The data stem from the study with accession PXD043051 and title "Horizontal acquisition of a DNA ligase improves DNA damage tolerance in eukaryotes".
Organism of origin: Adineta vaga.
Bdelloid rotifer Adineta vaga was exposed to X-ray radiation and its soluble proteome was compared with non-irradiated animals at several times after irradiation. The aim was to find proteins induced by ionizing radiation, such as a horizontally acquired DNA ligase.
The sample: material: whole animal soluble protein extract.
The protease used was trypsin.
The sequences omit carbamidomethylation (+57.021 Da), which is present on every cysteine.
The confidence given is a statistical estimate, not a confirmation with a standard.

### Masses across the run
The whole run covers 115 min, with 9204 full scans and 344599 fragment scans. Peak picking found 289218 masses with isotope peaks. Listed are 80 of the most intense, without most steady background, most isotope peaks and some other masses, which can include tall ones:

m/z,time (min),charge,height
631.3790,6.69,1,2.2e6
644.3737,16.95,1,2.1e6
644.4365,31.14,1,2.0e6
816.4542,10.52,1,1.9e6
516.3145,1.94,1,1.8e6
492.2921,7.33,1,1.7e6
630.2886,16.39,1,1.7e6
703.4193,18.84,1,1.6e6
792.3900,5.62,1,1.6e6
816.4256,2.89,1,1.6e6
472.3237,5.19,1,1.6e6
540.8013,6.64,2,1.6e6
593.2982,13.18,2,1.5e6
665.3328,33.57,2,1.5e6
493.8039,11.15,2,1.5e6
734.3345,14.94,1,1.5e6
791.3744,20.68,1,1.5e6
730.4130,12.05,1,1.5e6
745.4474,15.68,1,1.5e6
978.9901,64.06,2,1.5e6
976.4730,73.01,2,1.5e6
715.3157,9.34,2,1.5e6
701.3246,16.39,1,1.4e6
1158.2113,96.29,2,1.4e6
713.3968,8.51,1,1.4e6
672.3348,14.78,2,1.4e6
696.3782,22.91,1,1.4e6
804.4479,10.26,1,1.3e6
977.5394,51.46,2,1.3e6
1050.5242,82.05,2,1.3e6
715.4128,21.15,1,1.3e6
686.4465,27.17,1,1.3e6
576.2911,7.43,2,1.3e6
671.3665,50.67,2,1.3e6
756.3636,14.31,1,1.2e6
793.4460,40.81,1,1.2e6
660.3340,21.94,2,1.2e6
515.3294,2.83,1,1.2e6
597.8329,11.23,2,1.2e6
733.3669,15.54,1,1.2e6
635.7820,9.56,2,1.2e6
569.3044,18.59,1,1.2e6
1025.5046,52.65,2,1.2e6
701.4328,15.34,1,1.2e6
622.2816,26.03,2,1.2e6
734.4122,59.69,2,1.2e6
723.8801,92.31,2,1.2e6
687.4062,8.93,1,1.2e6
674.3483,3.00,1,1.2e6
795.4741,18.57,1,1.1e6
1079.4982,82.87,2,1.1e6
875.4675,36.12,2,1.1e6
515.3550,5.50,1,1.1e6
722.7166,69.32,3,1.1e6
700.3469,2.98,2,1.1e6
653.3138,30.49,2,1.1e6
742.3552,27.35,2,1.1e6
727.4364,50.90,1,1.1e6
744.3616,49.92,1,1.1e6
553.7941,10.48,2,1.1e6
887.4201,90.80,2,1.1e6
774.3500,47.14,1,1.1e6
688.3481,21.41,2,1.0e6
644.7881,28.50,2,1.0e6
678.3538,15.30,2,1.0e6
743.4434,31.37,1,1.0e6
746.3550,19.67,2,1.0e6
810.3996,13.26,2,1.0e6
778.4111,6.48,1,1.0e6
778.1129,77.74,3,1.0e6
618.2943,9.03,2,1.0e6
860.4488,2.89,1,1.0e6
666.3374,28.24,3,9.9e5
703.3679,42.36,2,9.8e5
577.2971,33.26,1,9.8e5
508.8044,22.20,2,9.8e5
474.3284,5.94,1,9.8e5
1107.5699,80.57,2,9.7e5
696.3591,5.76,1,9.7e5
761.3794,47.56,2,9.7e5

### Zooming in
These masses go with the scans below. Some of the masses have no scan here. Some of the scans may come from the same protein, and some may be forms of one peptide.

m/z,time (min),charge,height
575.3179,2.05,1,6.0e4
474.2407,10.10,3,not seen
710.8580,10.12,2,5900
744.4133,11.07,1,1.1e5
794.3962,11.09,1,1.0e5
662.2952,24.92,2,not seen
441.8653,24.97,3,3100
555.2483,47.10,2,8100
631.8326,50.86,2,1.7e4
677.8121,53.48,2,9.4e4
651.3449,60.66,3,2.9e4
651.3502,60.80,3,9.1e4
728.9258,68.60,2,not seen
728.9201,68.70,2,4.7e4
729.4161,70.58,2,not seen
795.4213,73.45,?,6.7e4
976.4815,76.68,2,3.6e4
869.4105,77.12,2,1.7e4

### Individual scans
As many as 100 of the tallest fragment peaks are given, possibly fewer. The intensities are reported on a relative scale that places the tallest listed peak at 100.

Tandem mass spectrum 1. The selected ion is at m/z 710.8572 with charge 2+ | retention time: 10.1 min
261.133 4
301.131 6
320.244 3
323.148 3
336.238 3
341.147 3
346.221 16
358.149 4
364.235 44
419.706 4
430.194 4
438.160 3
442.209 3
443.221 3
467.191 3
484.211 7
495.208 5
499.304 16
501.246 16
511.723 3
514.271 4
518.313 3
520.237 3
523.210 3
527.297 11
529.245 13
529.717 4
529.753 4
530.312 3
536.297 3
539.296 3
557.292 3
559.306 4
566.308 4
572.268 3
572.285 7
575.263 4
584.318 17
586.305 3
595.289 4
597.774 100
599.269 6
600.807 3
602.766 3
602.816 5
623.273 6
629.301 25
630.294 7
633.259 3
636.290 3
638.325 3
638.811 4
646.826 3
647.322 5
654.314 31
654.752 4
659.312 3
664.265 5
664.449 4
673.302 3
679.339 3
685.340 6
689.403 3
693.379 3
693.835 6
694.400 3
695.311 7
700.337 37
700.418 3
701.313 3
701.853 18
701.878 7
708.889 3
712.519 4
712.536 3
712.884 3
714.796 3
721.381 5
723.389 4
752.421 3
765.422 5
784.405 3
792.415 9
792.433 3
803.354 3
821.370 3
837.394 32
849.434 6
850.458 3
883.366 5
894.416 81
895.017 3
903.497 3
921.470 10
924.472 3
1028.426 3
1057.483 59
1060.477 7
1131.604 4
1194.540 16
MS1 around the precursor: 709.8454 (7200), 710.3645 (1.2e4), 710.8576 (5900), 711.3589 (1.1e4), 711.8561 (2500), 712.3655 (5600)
Peptide: ILHYGHAGAPNDR [confident, 99%]
Protein: Xaa-Pro dipeptidase (XAT740_LOCUS53555, A0A816DVH0, Adineta ricciae)
Matched peaks:
301.131 → HY internal
323.148 → GHAG internal
336.238 → a3
346.221 → b3-18
358.149 → HYG internal
364.235 → b3
484.211 → y4-17
495.208 → HYGH internal
499.304 → a4
501.246 → y4
520.237 → y10-18^2
527.297 → b4
529.245 → y10^2
566.308 → b5-18
572.285 → y5
584.318 → b5
597.774 → y11^2
629.301 → y6
654.314 → y12^2
693.379 → a6
700.337 → y7
701.853 → precursor-18^2
721.381 → b6
792.415 → b7
837.394 → y8
849.434 → b8
894.416 → y9
1057.483 → y10
1194.540 → y11

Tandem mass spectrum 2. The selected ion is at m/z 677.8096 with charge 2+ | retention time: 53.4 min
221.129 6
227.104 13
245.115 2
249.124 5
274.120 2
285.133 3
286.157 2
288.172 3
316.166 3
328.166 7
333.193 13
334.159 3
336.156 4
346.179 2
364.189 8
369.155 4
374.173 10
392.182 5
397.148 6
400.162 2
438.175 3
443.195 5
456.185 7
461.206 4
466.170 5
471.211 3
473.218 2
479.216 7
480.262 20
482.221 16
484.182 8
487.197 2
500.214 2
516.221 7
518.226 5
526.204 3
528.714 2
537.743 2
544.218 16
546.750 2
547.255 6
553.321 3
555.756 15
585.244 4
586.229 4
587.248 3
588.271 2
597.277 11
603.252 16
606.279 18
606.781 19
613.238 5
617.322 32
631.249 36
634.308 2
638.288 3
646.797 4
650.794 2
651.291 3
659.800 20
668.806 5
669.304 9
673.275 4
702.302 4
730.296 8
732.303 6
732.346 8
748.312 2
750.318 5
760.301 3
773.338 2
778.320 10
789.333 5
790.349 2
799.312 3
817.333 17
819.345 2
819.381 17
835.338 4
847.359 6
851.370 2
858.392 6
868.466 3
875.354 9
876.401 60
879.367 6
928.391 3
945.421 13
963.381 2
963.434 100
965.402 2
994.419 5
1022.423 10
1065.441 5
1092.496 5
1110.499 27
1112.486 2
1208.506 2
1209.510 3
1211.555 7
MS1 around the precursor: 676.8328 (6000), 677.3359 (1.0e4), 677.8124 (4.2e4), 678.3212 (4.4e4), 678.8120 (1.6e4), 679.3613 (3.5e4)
Peptide: (ac)-TTFSGSDHFWK [confident, 99%]
Protein: Xaa-Pro dipeptidase (XAT740_LOCUS53555, A0A816DVH0, Adineta ricciae)
Matched peaks:
221.129 → TF-28 internal
227.104 → b2-18
245.115 → b2
249.124 → TF internal
285.133 → HF internal
316.166 → y2-17
333.193 → y2
334.159 → FW internal
336.156 → TFS internal
364.189 → a3
374.173 → b3-18
392.182 → b3
397.148 → GSDH internal
400.162 → DHF internal
461.206 → b4-18
473.218 → y8-18^2
479.216 → b4
480.262 → y3
482.221 → y8^2
487.197 → SDHF internal
518.226 → b5-18
546.750 → y9-18^2
555.756 → y9^2
597.277 → y10-18^2
606.279 → y10^2
606.781 → y10^2 isotope
617.322 → y4
668.806 → precursor-18^2
669.304 → precursor-18^2 isotope
732.346 → y5
819.381 → y6
847.359 → a8
858.392 → y7-18
875.354 → b8
876.401 → y7
945.421 → y8-18
963.434 → y8
1022.423 → b9
1092.496 → y9-18
1110.499 → y9
1208.506 → b10
1209.510 → b10 isotope
1211.555 → y10

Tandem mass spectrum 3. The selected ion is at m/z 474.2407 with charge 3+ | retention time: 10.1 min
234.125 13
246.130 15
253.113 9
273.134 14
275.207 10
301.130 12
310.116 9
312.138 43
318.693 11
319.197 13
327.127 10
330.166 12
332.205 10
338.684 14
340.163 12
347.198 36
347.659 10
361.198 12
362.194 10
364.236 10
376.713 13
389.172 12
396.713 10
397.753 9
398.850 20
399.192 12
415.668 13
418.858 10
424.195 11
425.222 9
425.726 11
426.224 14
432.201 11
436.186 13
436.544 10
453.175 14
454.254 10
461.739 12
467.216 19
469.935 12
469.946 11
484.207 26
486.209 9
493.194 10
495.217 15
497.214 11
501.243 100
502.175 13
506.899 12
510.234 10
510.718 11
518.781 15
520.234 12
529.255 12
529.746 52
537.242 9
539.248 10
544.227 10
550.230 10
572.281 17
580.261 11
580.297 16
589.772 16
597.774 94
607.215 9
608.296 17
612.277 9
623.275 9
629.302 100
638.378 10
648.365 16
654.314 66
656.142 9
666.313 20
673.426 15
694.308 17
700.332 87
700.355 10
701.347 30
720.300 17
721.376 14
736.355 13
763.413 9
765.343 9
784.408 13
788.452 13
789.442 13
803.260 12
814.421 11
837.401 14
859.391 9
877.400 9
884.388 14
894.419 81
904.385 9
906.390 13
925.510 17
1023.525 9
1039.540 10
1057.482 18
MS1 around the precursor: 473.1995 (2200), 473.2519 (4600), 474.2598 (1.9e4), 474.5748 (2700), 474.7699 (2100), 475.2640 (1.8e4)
The same neutral mass as scan 1, at another charge and at about the same time. Recurring here: scan 1's y5, y6, y7, y8, y9, y10, y11^2 and y12^2.
Peptide: ILHYGHAGAPNDR [confident, 99%]
Protein: Xaa-Pro dipeptidase (XAT740_LOCUS53555, A0A816DVH0, Adineta ricciae)
Matched peaks:
340.163 → GAPN internal
361.198 → b6^2
364.236 → b3
396.713 → b7^2
398.850 → y11^3
425.222 → b8^2
436.544 → y12^3
501.243 → y4
520.234 → y10-18^2
572.281 → y5
597.774 → y11^2
612.277 → y6-17
629.302 → y6
654.314 → y12^2
700.332 → y7
721.376 → b6
837.401 → y8
877.400 → y9-17
894.419 → y9
1057.482 → y10

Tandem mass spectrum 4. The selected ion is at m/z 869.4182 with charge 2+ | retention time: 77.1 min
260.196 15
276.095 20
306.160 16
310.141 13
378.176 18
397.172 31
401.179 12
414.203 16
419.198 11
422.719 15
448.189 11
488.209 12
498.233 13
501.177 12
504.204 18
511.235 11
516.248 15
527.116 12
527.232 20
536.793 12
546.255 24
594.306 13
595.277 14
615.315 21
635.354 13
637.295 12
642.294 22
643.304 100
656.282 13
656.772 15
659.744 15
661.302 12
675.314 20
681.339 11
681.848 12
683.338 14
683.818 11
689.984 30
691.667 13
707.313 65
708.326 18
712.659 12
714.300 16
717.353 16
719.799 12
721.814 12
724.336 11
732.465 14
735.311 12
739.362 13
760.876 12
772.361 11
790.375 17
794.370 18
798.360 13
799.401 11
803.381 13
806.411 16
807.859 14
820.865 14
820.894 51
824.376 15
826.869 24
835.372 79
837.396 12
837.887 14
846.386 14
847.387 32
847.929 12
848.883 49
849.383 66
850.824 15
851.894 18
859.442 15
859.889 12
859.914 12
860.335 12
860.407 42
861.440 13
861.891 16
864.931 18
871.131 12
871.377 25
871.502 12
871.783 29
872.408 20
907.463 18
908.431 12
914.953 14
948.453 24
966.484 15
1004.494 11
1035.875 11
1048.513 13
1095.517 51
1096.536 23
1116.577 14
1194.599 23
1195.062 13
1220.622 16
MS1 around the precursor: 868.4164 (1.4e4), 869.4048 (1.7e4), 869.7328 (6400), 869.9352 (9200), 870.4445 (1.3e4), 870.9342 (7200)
Peptide: PPDSFVFLQGGASEMR [confident, 99%]
Protein: a variant or close relative of Xaa-Pro dipeptidase (XAT740_LOCUS53555, A0A816DVH0, Adineta ricciae)
Matched peaks:
306.160 → y2
310.141 → b3
397.172 → b4
546.255 → PDSFV internal
615.315 → a6
643.304 → b6
707.313 → y7
772.361 → y14^2
790.375 → b7
820.894 → y15^2
835.372 → y8
860.407 → precursor-18^2
948.453 → y9
1095.517 → y10
1194.599 → y11

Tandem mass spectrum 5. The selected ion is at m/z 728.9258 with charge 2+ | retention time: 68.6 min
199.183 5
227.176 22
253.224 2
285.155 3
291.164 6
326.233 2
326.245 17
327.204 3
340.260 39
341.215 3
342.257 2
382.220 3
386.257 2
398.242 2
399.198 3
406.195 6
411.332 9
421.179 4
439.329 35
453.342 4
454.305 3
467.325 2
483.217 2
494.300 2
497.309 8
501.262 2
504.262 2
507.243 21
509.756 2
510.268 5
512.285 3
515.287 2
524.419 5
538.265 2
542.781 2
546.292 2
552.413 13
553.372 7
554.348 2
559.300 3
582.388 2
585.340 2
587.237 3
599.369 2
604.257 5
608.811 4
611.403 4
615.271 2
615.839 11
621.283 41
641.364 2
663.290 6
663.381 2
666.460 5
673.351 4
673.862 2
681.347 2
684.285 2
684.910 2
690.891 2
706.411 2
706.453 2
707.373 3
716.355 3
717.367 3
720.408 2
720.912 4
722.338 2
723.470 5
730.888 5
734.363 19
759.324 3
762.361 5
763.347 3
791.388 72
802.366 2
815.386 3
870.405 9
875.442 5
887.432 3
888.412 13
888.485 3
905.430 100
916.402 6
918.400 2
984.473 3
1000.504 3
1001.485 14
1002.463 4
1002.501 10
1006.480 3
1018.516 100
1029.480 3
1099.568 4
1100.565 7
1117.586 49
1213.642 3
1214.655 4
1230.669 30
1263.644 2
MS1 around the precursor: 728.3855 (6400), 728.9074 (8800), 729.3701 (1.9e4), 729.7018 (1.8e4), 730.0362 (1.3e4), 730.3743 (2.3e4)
Peptide: LILVLNGLNTDSGK [confident, 99%]
Protein: Xaa-Pro dipeptidase (XAT740_LOCUS53555, A0A816DVH0, Adineta ricciae)
Matched peaks:
199.183 → a2
227.176 → b2
285.155 → LNG internal
291.164 → y3
326.245 → ILV internal
327.204 → VLN internal
340.260 → b3
398.242 → LNGL internal
399.198 → NGLN internal
406.195 → y4
411.332 → a4
439.329 → b4
507.243 → y5
509.756 → y10^2
524.419 → a5
552.413 → b5
559.300 → y11^2
604.257 → y6-17
615.839 → y12^2
621.283 → y6
663.381 → y13-18^2
666.460 → b6
706.453 → b7-17
716.355 → y7-18
720.408 → precursor-17^2
720.912 → precursor-17^2 isotope
723.470 → b7
734.363 → y7
791.388 → y8
887.432 → y9-18
888.412 → y9-17
905.430 → y9
1000.504 → y10-18
1001.485 → y10-17
1018.516 → y10
1099.568 → y11-18
1100.565 → y11-17
1117.586 → y11
1213.642 → y12-17
1214.655 → y12-17 isotope
1230.669 → y12

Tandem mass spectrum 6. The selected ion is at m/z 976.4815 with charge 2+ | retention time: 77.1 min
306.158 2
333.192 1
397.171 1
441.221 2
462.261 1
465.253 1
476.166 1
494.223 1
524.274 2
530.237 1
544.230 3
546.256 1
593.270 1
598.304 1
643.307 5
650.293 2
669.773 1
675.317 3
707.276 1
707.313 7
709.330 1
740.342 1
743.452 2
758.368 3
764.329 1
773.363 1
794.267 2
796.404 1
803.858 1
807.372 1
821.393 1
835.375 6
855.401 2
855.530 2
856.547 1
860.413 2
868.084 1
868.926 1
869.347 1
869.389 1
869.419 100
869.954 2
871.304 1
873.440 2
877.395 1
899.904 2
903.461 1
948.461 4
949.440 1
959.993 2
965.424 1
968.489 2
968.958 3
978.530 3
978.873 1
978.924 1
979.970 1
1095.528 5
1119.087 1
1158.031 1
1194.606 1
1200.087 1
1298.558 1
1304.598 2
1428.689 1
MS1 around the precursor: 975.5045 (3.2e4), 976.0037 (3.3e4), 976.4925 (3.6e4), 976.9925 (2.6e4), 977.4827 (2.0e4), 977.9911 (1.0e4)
Compared with scan 4, the neutral mass is about 214.13 Da heavier. Shared peaks include scan 4's y2, y7, y8, y9, y10 and y11. Shifted by that mass: scan 4's b3 to 524.274 (b5 here).
Peptide: TLPPDSFVFLQGGASEMR [confident, 99%]
Protein: a variant or close relative of Xaa-Pro dipeptidase (XAT740_LOCUS53555, A0A816DVH0, Adineta ricciae)
Matched peaks:
306.158 → y2
397.171 → PPDS internal
524.274 → b5
546.256 → PDSFV internal
593.270 → y5
643.307 → PPDSFV internal
650.293 → y6
707.313 → y7
758.368 → b7
835.375 → y8
860.413 → y16-18^2
869.419 → y16^2
948.461 → y9
1095.528 → y10
1194.606 → y11
1428.689 → y13

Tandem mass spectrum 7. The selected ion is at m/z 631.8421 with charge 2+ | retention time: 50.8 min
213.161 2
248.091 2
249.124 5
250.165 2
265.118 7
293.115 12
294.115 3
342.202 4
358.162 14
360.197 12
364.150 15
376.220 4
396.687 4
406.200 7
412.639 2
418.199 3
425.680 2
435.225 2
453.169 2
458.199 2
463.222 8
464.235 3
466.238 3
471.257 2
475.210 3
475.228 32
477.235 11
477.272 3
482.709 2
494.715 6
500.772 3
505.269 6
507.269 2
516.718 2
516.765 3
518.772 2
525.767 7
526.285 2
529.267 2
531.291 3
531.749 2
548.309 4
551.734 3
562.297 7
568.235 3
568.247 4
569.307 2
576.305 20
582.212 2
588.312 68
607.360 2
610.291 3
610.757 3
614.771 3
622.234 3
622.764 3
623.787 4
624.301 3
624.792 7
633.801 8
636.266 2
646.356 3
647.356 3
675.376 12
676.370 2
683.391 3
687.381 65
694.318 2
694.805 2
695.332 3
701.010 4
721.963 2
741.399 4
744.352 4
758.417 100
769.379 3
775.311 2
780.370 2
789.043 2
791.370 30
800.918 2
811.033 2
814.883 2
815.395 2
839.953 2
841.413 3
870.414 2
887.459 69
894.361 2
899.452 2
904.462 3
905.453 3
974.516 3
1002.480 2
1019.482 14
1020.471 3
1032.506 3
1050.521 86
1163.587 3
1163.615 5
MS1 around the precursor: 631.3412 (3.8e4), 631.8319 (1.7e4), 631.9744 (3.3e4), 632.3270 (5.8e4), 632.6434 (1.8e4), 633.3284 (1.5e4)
Peptide: IVYEAVLDANR [confident, 99%]
Protein: Xaa-Pro dipeptidase (XAT740_LOCUS53555, A0A816DVH0, Adineta ricciae)
Matched peaks:
213.161 → b2
265.118 → YE-28 internal
293.115 → YE internal
360.197 → y3
364.150 → YEA internal
376.220 → b3
435.225 → y8-18^2
458.199 → y4-17
463.222 → VYEA internal
475.228 → y4
477.272 → a4
505.269 → b4
516.765 → y9-18^2
525.767 → y9^2
548.309 → a5
576.305 → b5
588.312 → y5
675.376 → b6
687.381 → y6
741.399 → y7-17
758.417 → y7
887.459 → y8
974.516 → b9
1032.506 → y9-18
1050.521 → y9

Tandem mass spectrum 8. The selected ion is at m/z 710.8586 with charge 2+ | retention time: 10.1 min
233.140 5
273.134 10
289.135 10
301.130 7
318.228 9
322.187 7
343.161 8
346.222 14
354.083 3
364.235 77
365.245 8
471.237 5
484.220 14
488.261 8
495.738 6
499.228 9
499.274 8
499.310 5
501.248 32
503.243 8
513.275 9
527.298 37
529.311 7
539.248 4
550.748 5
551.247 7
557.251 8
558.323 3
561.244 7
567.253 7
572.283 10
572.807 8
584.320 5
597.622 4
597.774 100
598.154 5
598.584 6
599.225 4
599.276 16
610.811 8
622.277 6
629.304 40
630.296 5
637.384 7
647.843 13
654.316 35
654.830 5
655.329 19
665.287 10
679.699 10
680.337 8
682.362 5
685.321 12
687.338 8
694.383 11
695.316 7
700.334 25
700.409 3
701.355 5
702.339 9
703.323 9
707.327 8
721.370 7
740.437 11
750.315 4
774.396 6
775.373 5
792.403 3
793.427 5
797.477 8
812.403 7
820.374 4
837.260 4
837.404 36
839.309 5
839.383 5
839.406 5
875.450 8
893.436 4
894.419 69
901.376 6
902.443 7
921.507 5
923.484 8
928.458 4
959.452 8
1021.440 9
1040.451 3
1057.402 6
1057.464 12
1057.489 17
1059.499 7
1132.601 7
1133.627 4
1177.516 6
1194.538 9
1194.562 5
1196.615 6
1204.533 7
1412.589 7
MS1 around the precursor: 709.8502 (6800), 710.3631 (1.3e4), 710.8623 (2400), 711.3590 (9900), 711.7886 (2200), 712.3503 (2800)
The same neutral mass as scan 3, at another charge and at about the same time. Shared peaks include that scan's y5, y6, y7, y8, y9, y10, y11^2 and y12^2.
Peptide: ILHYGHAGAPNDR [confident, 99%]
Protein: Xaa-Pro dipeptidase (XAT740_LOCUS53555, A0A816DVH0, Adineta ricciae)
Matched peaks:
273.134 → HY-28 internal
301.130 → HY internal
346.222 → b3-18
364.235 → b3
471.237 → LHYG internal
484.220 → y4-17
501.248 → y4
527.298 → b4
572.283 → y5
584.320 → b5
597.774 → y11^2
629.304 → y6
654.316 → y12^2
700.334 → y7
702.339 → precursor-17^2
721.370 → b6
774.396 → b7-18
792.403 → b7
820.374 → y8-17
837.404 → y8
894.419 → y9
1040.451 → y10-17
1057.489 → y10
1177.516 → y11-17
1194.538 → y11

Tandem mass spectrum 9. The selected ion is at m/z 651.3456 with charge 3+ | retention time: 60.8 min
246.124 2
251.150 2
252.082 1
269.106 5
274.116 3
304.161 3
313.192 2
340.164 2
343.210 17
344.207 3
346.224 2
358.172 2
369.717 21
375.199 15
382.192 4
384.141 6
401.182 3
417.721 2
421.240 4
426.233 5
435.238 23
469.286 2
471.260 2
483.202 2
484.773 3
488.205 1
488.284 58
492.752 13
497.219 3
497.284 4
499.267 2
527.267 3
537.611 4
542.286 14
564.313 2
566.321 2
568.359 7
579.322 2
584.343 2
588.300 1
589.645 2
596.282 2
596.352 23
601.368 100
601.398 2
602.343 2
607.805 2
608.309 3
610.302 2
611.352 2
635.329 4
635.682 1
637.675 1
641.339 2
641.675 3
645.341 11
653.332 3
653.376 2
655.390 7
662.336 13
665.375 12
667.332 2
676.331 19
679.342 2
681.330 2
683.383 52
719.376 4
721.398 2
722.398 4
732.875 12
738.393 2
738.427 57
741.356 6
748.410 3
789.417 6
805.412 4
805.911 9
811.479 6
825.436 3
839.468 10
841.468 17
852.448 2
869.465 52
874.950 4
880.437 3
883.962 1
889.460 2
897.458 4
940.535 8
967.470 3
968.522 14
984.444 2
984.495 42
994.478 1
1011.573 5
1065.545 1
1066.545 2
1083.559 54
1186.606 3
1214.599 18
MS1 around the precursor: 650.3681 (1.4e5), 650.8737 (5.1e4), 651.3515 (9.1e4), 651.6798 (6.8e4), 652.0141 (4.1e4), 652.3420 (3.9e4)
Peptide: no reliable match

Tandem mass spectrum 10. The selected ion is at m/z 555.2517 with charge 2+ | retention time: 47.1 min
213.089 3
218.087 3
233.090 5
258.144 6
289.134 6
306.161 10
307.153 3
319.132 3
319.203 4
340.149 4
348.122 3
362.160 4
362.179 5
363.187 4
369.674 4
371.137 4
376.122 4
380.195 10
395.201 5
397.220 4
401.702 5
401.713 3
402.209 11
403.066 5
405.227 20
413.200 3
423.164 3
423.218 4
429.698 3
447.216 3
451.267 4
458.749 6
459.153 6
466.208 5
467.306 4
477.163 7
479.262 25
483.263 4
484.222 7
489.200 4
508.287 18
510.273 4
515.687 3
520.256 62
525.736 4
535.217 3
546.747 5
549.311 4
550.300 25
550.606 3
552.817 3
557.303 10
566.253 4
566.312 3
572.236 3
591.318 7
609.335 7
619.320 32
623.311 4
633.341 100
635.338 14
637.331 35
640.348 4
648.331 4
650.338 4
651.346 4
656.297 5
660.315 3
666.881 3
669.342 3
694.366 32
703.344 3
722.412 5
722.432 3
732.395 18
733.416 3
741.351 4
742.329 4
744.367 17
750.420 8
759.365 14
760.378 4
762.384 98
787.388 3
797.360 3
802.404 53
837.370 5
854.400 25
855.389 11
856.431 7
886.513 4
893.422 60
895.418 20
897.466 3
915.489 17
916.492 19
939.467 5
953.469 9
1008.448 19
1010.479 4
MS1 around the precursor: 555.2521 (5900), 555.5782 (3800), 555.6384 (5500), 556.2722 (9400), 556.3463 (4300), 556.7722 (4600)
Peptide: TDMELDVMR [confident, 99%]
Protein: Xaa-Pro dipeptidase (XAT740_LOCUS53555, A0A816DVH0, Adineta ricciae)
Matched peaks:
289.134 → y2-17
306.161 → y2
348.122 → b3
405.227 → y3
447.216 → y7^2
459.153 → b4-18
477.163 → b4
489.200 → DMEL internal
520.256 → y4
546.747 → precursor-17^2
572.236 → b5-18
633.341 → y5
744.367 → y6-18
762.384 → y6
893.422 → y7
1008.448 → y8

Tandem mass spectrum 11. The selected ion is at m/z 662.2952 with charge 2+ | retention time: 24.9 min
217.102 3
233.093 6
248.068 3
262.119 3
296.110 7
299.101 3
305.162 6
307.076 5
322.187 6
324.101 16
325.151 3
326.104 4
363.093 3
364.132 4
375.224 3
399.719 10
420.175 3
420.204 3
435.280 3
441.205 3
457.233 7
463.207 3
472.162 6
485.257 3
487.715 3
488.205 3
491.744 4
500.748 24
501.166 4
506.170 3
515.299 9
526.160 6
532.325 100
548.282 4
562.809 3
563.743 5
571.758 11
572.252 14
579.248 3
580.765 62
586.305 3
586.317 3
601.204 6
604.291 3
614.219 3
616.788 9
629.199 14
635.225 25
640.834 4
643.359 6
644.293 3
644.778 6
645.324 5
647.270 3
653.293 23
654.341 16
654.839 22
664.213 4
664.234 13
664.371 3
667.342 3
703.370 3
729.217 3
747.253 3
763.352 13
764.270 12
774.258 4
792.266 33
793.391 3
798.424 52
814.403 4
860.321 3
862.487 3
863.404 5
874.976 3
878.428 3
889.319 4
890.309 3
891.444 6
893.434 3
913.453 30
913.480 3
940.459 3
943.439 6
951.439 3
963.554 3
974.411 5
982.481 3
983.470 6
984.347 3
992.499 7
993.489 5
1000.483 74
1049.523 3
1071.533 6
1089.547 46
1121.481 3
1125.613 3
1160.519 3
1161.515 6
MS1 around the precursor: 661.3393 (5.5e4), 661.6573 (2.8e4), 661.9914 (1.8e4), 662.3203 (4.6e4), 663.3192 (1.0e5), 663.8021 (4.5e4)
Peptide: YCSDHEPLFR [confident, 99%]
Protein: Xaa-Pro dipeptidase (XAT740_LOCUS53555, A0A816DVH0, Adineta ricciae)
Matched peaks:
248.068 → CS internal
296.110 → a2
305.162 → y2-17
322.187 → y2
324.101 → b2
399.719 → y6^2
435.280 → y3
457.233 → y7^2
491.744 → y8-18^2
500.748 → y8^2
515.299 → y4-17
526.160 → b4
532.325 → y4
571.758 → y9-18^2
572.252 → y9-17^2
580.765 → y9^2
643.359 → y5-18
653.293 → precursor-18^2
764.270 → a6
774.258 → b6-18
792.266 → b6
798.424 → y6
889.319 → b7
913.453 → y7
982.481 → y8-18
983.470 → y8-17
1000.483 → y8
1160.519 → y9

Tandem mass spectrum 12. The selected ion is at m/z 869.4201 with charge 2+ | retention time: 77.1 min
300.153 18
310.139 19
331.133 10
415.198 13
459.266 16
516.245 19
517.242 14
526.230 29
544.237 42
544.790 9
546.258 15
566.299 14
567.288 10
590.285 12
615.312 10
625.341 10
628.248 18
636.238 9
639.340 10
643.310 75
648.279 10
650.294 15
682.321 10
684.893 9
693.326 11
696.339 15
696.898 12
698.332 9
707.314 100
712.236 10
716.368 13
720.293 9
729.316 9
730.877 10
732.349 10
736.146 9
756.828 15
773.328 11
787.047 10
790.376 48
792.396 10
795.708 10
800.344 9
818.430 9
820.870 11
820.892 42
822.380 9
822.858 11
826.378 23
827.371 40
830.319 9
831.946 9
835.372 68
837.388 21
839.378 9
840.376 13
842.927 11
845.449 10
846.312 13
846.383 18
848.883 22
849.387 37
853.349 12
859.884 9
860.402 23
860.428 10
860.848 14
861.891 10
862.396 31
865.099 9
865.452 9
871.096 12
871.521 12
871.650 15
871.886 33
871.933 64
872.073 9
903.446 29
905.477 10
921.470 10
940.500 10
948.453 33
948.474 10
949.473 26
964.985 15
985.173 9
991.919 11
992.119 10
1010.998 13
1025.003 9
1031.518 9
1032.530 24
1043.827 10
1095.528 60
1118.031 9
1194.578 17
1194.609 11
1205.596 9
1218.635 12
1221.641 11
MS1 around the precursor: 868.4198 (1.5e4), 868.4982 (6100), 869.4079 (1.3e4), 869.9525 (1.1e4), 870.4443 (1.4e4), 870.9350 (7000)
The same precursor as scan 4 and at about the same time. Shared peaks include that scan's b6, b7, y7, y8, y9, y10, y11 and y15^2.
Peptide: PPDSFVFLQGGASEMR [confident, 99%]
Protein: a variant or close relative of Xaa-Pro dipeptidase (XAT740_LOCUS53555, A0A816DVH0, Adineta ricciae)
Matched peaks:
310.139 → b3
516.245 → a5
526.230 → b5-18
544.237 → b5
546.258 → PDSFV internal
615.312 → a6
643.310 → b6
650.294 → y6
693.326 → PDSFVF internal
707.314 → y7
790.376 → b7
820.892 → y15^2
835.372 → y8
860.402 → precursor-18^2
903.446 → b8
948.453 → y9
1031.518 → b9
1095.528 → y10
1194.609 → y11

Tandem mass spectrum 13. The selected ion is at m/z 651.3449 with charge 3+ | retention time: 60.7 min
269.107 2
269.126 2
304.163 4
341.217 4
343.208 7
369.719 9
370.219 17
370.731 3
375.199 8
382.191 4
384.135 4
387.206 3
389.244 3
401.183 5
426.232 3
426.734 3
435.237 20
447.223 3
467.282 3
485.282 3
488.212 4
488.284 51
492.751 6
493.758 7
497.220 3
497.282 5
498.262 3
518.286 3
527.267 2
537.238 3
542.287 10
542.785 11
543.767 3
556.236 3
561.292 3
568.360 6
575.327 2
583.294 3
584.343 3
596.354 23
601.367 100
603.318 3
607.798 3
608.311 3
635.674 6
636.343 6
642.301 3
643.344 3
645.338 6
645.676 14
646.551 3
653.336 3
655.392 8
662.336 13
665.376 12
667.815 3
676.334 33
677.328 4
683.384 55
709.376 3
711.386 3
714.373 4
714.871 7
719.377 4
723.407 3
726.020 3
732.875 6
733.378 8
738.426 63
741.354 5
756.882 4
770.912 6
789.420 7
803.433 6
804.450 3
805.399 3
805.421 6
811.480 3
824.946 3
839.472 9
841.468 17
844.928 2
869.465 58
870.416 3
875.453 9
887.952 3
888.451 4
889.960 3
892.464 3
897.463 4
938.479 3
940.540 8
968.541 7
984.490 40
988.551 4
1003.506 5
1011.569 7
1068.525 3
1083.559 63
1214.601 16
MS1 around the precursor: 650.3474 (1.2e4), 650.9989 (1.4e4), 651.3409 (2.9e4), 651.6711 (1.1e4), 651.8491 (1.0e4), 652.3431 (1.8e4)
Peptide: unknown

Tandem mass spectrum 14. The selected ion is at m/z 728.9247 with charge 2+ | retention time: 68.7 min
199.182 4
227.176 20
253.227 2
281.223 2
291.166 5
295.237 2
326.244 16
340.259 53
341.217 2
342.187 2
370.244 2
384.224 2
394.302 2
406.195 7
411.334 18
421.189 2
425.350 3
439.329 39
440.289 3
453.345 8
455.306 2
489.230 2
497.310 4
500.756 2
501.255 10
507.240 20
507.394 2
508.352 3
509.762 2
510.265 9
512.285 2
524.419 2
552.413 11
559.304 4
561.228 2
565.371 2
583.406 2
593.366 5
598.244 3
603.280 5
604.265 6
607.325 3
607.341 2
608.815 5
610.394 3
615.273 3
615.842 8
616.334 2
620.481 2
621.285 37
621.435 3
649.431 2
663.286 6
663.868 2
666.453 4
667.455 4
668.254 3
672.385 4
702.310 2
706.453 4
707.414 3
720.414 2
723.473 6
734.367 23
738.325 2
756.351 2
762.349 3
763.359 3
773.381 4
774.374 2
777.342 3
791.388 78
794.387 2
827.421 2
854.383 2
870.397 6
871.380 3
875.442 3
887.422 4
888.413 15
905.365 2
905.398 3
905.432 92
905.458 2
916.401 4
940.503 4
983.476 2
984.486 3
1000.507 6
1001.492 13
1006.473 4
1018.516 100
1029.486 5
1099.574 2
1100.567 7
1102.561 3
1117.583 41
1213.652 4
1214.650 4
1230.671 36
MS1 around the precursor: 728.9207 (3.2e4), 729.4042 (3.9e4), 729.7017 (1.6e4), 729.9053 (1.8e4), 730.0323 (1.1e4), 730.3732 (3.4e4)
Same precursor as scan 5 and at about the same time. Recurring here: that scan's y8, y9, y10, y10^2, y11, y11^2, y12 and y12^2.
Peptide: LILVLNGLNTDSGK [confident, 99%]
Protein: Xaa-Pro dipeptidase (XAT740_LOCUS53555, A0A816DVH0, Adineta ricciae)
Matched peaks:
199.182 → a2
227.176 → b2
291.166 → y3
326.244 → ILV internal
340.259 → b3
384.224 → VLNG internal
406.195 → y4
411.334 → a4
439.329 → b4
440.289 → LVLN internal
489.230 → y5-18
500.756 → y10-18^2
501.255 → y10-17^2
507.240 → y5
509.762 → y10^2
524.419 → a5
552.413 → b5
559.304 → y11^2
603.280 → y6-18
604.265 → y6-17
607.325 → y12-17^2
615.842 → y12^2
621.285 → y6
649.431 → b6-17
663.868 → y13-17^2
666.453 → b6
672.385 → y13^2
706.453 → b7-17
720.414 → precursor-17^2
723.473 → b7
734.367 → y7
773.381 → y8-18
791.388 → y8
887.422 → y9-18
888.413 → y9-17
905.432 → y9
1000.507 → y10-18
1001.492 → y10-17
1018.516 → y10
1099.574 → y11-18
1100.567 → y11-17
1117.583 → y11
1213.652 → y12-17
1214.650 → y12-17 isotope
1230.671 → y12

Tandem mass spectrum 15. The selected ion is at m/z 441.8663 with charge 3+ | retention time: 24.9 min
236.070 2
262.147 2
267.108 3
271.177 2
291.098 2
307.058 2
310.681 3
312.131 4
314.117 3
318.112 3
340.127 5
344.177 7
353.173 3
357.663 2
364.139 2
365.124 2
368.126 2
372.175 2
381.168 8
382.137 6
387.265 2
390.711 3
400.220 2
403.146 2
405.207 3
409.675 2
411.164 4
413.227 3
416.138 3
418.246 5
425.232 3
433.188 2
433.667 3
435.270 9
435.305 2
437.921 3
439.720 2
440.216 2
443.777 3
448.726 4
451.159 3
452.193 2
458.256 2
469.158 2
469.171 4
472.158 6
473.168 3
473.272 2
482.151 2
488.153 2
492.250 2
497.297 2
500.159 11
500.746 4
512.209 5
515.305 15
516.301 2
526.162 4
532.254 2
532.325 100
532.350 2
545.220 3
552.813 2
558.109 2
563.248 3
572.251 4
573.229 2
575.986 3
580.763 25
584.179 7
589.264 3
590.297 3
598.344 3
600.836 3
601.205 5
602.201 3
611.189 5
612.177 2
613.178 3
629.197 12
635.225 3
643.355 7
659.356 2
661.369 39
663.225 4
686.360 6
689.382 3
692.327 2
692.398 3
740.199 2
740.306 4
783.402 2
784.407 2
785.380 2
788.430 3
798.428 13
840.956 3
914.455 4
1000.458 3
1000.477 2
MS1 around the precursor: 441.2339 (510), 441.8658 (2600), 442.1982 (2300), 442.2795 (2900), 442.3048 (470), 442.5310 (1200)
Same neutral mass as scan 11, in a different charge state and at about the same time. Recurring here: that scan's b4, y3, y4, y6, y8^2 and y9^2.
Peptide: YCSDHEPLFR [confident, 99%]
Protein: Xaa-Pro dipeptidase (XAT740_LOCUS53555, A0A816DVH0, Adineta ricciae)
Matched peaks:
267.108 → HE internal
340.127 → SDH internal
382.137 → DHE internal
390.711 → y6-18^2
418.246 → y3-17
435.270 → y3
469.171 → SDHE internal
500.159 → CSDH internal
500.746 → y8^2
515.305 → y4-17
526.162 → b4
532.325 → y4
572.251 → y9-17^2
580.763 → y9^2
635.225 → a5
643.355 → y5-18
661.369 → y5
663.225 → b5
798.428 → y6

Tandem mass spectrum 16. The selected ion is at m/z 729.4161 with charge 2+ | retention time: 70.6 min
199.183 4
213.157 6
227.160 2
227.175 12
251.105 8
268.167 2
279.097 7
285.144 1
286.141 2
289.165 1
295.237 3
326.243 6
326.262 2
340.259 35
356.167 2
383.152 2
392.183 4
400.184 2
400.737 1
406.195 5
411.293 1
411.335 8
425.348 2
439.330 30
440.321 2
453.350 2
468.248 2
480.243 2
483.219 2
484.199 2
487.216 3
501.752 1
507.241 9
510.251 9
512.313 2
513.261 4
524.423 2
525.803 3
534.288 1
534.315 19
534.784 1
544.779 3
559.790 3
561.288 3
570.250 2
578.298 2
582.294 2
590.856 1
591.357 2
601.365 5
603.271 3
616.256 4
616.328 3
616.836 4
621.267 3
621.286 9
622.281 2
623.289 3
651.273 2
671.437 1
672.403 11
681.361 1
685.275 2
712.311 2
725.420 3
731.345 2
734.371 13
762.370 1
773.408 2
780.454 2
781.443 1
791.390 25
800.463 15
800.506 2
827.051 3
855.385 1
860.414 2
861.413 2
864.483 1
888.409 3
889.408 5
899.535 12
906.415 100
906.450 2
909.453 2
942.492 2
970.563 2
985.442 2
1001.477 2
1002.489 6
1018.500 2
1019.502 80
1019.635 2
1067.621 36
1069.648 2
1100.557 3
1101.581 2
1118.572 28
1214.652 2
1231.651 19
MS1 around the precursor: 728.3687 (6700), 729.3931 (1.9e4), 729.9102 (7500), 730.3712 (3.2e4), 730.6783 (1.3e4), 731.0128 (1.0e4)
Relative to scan 5, the neutral mass is about 0.98 Da heavier. Recurring here: scan 5's b2, b3, b4, y4, y5, y6, y7 and y8. Shifted by that mass, divided by the ion's charge: scan 5's y9 to 906.415, y10 to 1019.502, y10^2 to 510.251, y11 to 1118.572, y11^2 to 559.790.
Peptide: LILVLN(deam)GLNTDSGK [confident, 99%]
Protein: Xaa-Pro dipeptidase (XAT740_LOCUS53555, A0A816DVH0, Adineta ricciae)
Matched peaks:
199.183 → a2
227.175 → b2
286.141 → LN(deam)G internal
326.243 → ILV internal
340.259 → b3
400.184 → N(deam)GLN internal
406.195 → y4
411.335 → a4
439.330 → b4
507.241 → y5
510.251 → y10^2
559.790 → y11^2
603.271 → y6-18
616.328 → y12^2
621.286 → y6
734.371 → y7
791.390 → y8
888.409 → y9-18
906.415 → y9
1001.477 → y10-18
1002.489 → y10-17
1019.502 → y10
1100.557 → y11-18
1118.572 → y11
1231.651 → y12

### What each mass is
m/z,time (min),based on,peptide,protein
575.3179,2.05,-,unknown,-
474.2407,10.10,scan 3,ILHYGHAGAPNDR,Xaa-Pro dipeptidase (A0A816DVH0)
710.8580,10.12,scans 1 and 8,ILHYGHAGAPNDR,Xaa-Pro dipeptidase (A0A816DVH0)
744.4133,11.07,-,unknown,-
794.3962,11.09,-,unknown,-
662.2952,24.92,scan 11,YCSDHEPLFR,Xaa-Pro dipeptidase (A0A816DVH0)
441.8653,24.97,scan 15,YCSDHEPLFR,Xaa-Pro dipeptidase (A0A816DVH0)
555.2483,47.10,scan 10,TDMELDVMR,Xaa-Pro dipeptidase (A0A816DVH0)
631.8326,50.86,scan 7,IVYEAVLDANR,Xaa-Pro dipeptidase (A0A816DVH0)
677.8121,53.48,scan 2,(ac)-TTFSGSDHFWK,Xaa-Pro dipeptidase (A0A816DVH0)
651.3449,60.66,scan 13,unknown,-
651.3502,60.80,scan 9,unknown,-
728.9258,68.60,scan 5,LILVLNGLNTDSGK,Xaa-Pro dipeptidase (A0A816DVH0)
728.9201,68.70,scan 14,LILVLNGLNTDSGK,Xaa-Pro dipeptidase (A0A816DVH0)
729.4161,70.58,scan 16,LILVLN(deam)GLNTDSGK,Xaa-Pro dipeptidase (A0A816DVH0)
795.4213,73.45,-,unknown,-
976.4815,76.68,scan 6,TLPPDSFVFLQGGASEMR,a variant or close relative of Xaa-Pro dipeptidase (A0A816DVH0)
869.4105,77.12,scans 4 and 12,PPDSFVFLQGGASEMR,a variant or close relative of Xaa-Pro dipeptidase (A0A816DVH0)

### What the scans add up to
- Scans 1, 2, 3, 4, 5, 6, 7, 8, 10, 11, 12, 14, 15 and 16: 8 peptides of Xaa-Pro dipeptidase (XAT740_LOCUS53555, A0A816DVH0, Adineta ricciae) or of its close relatives.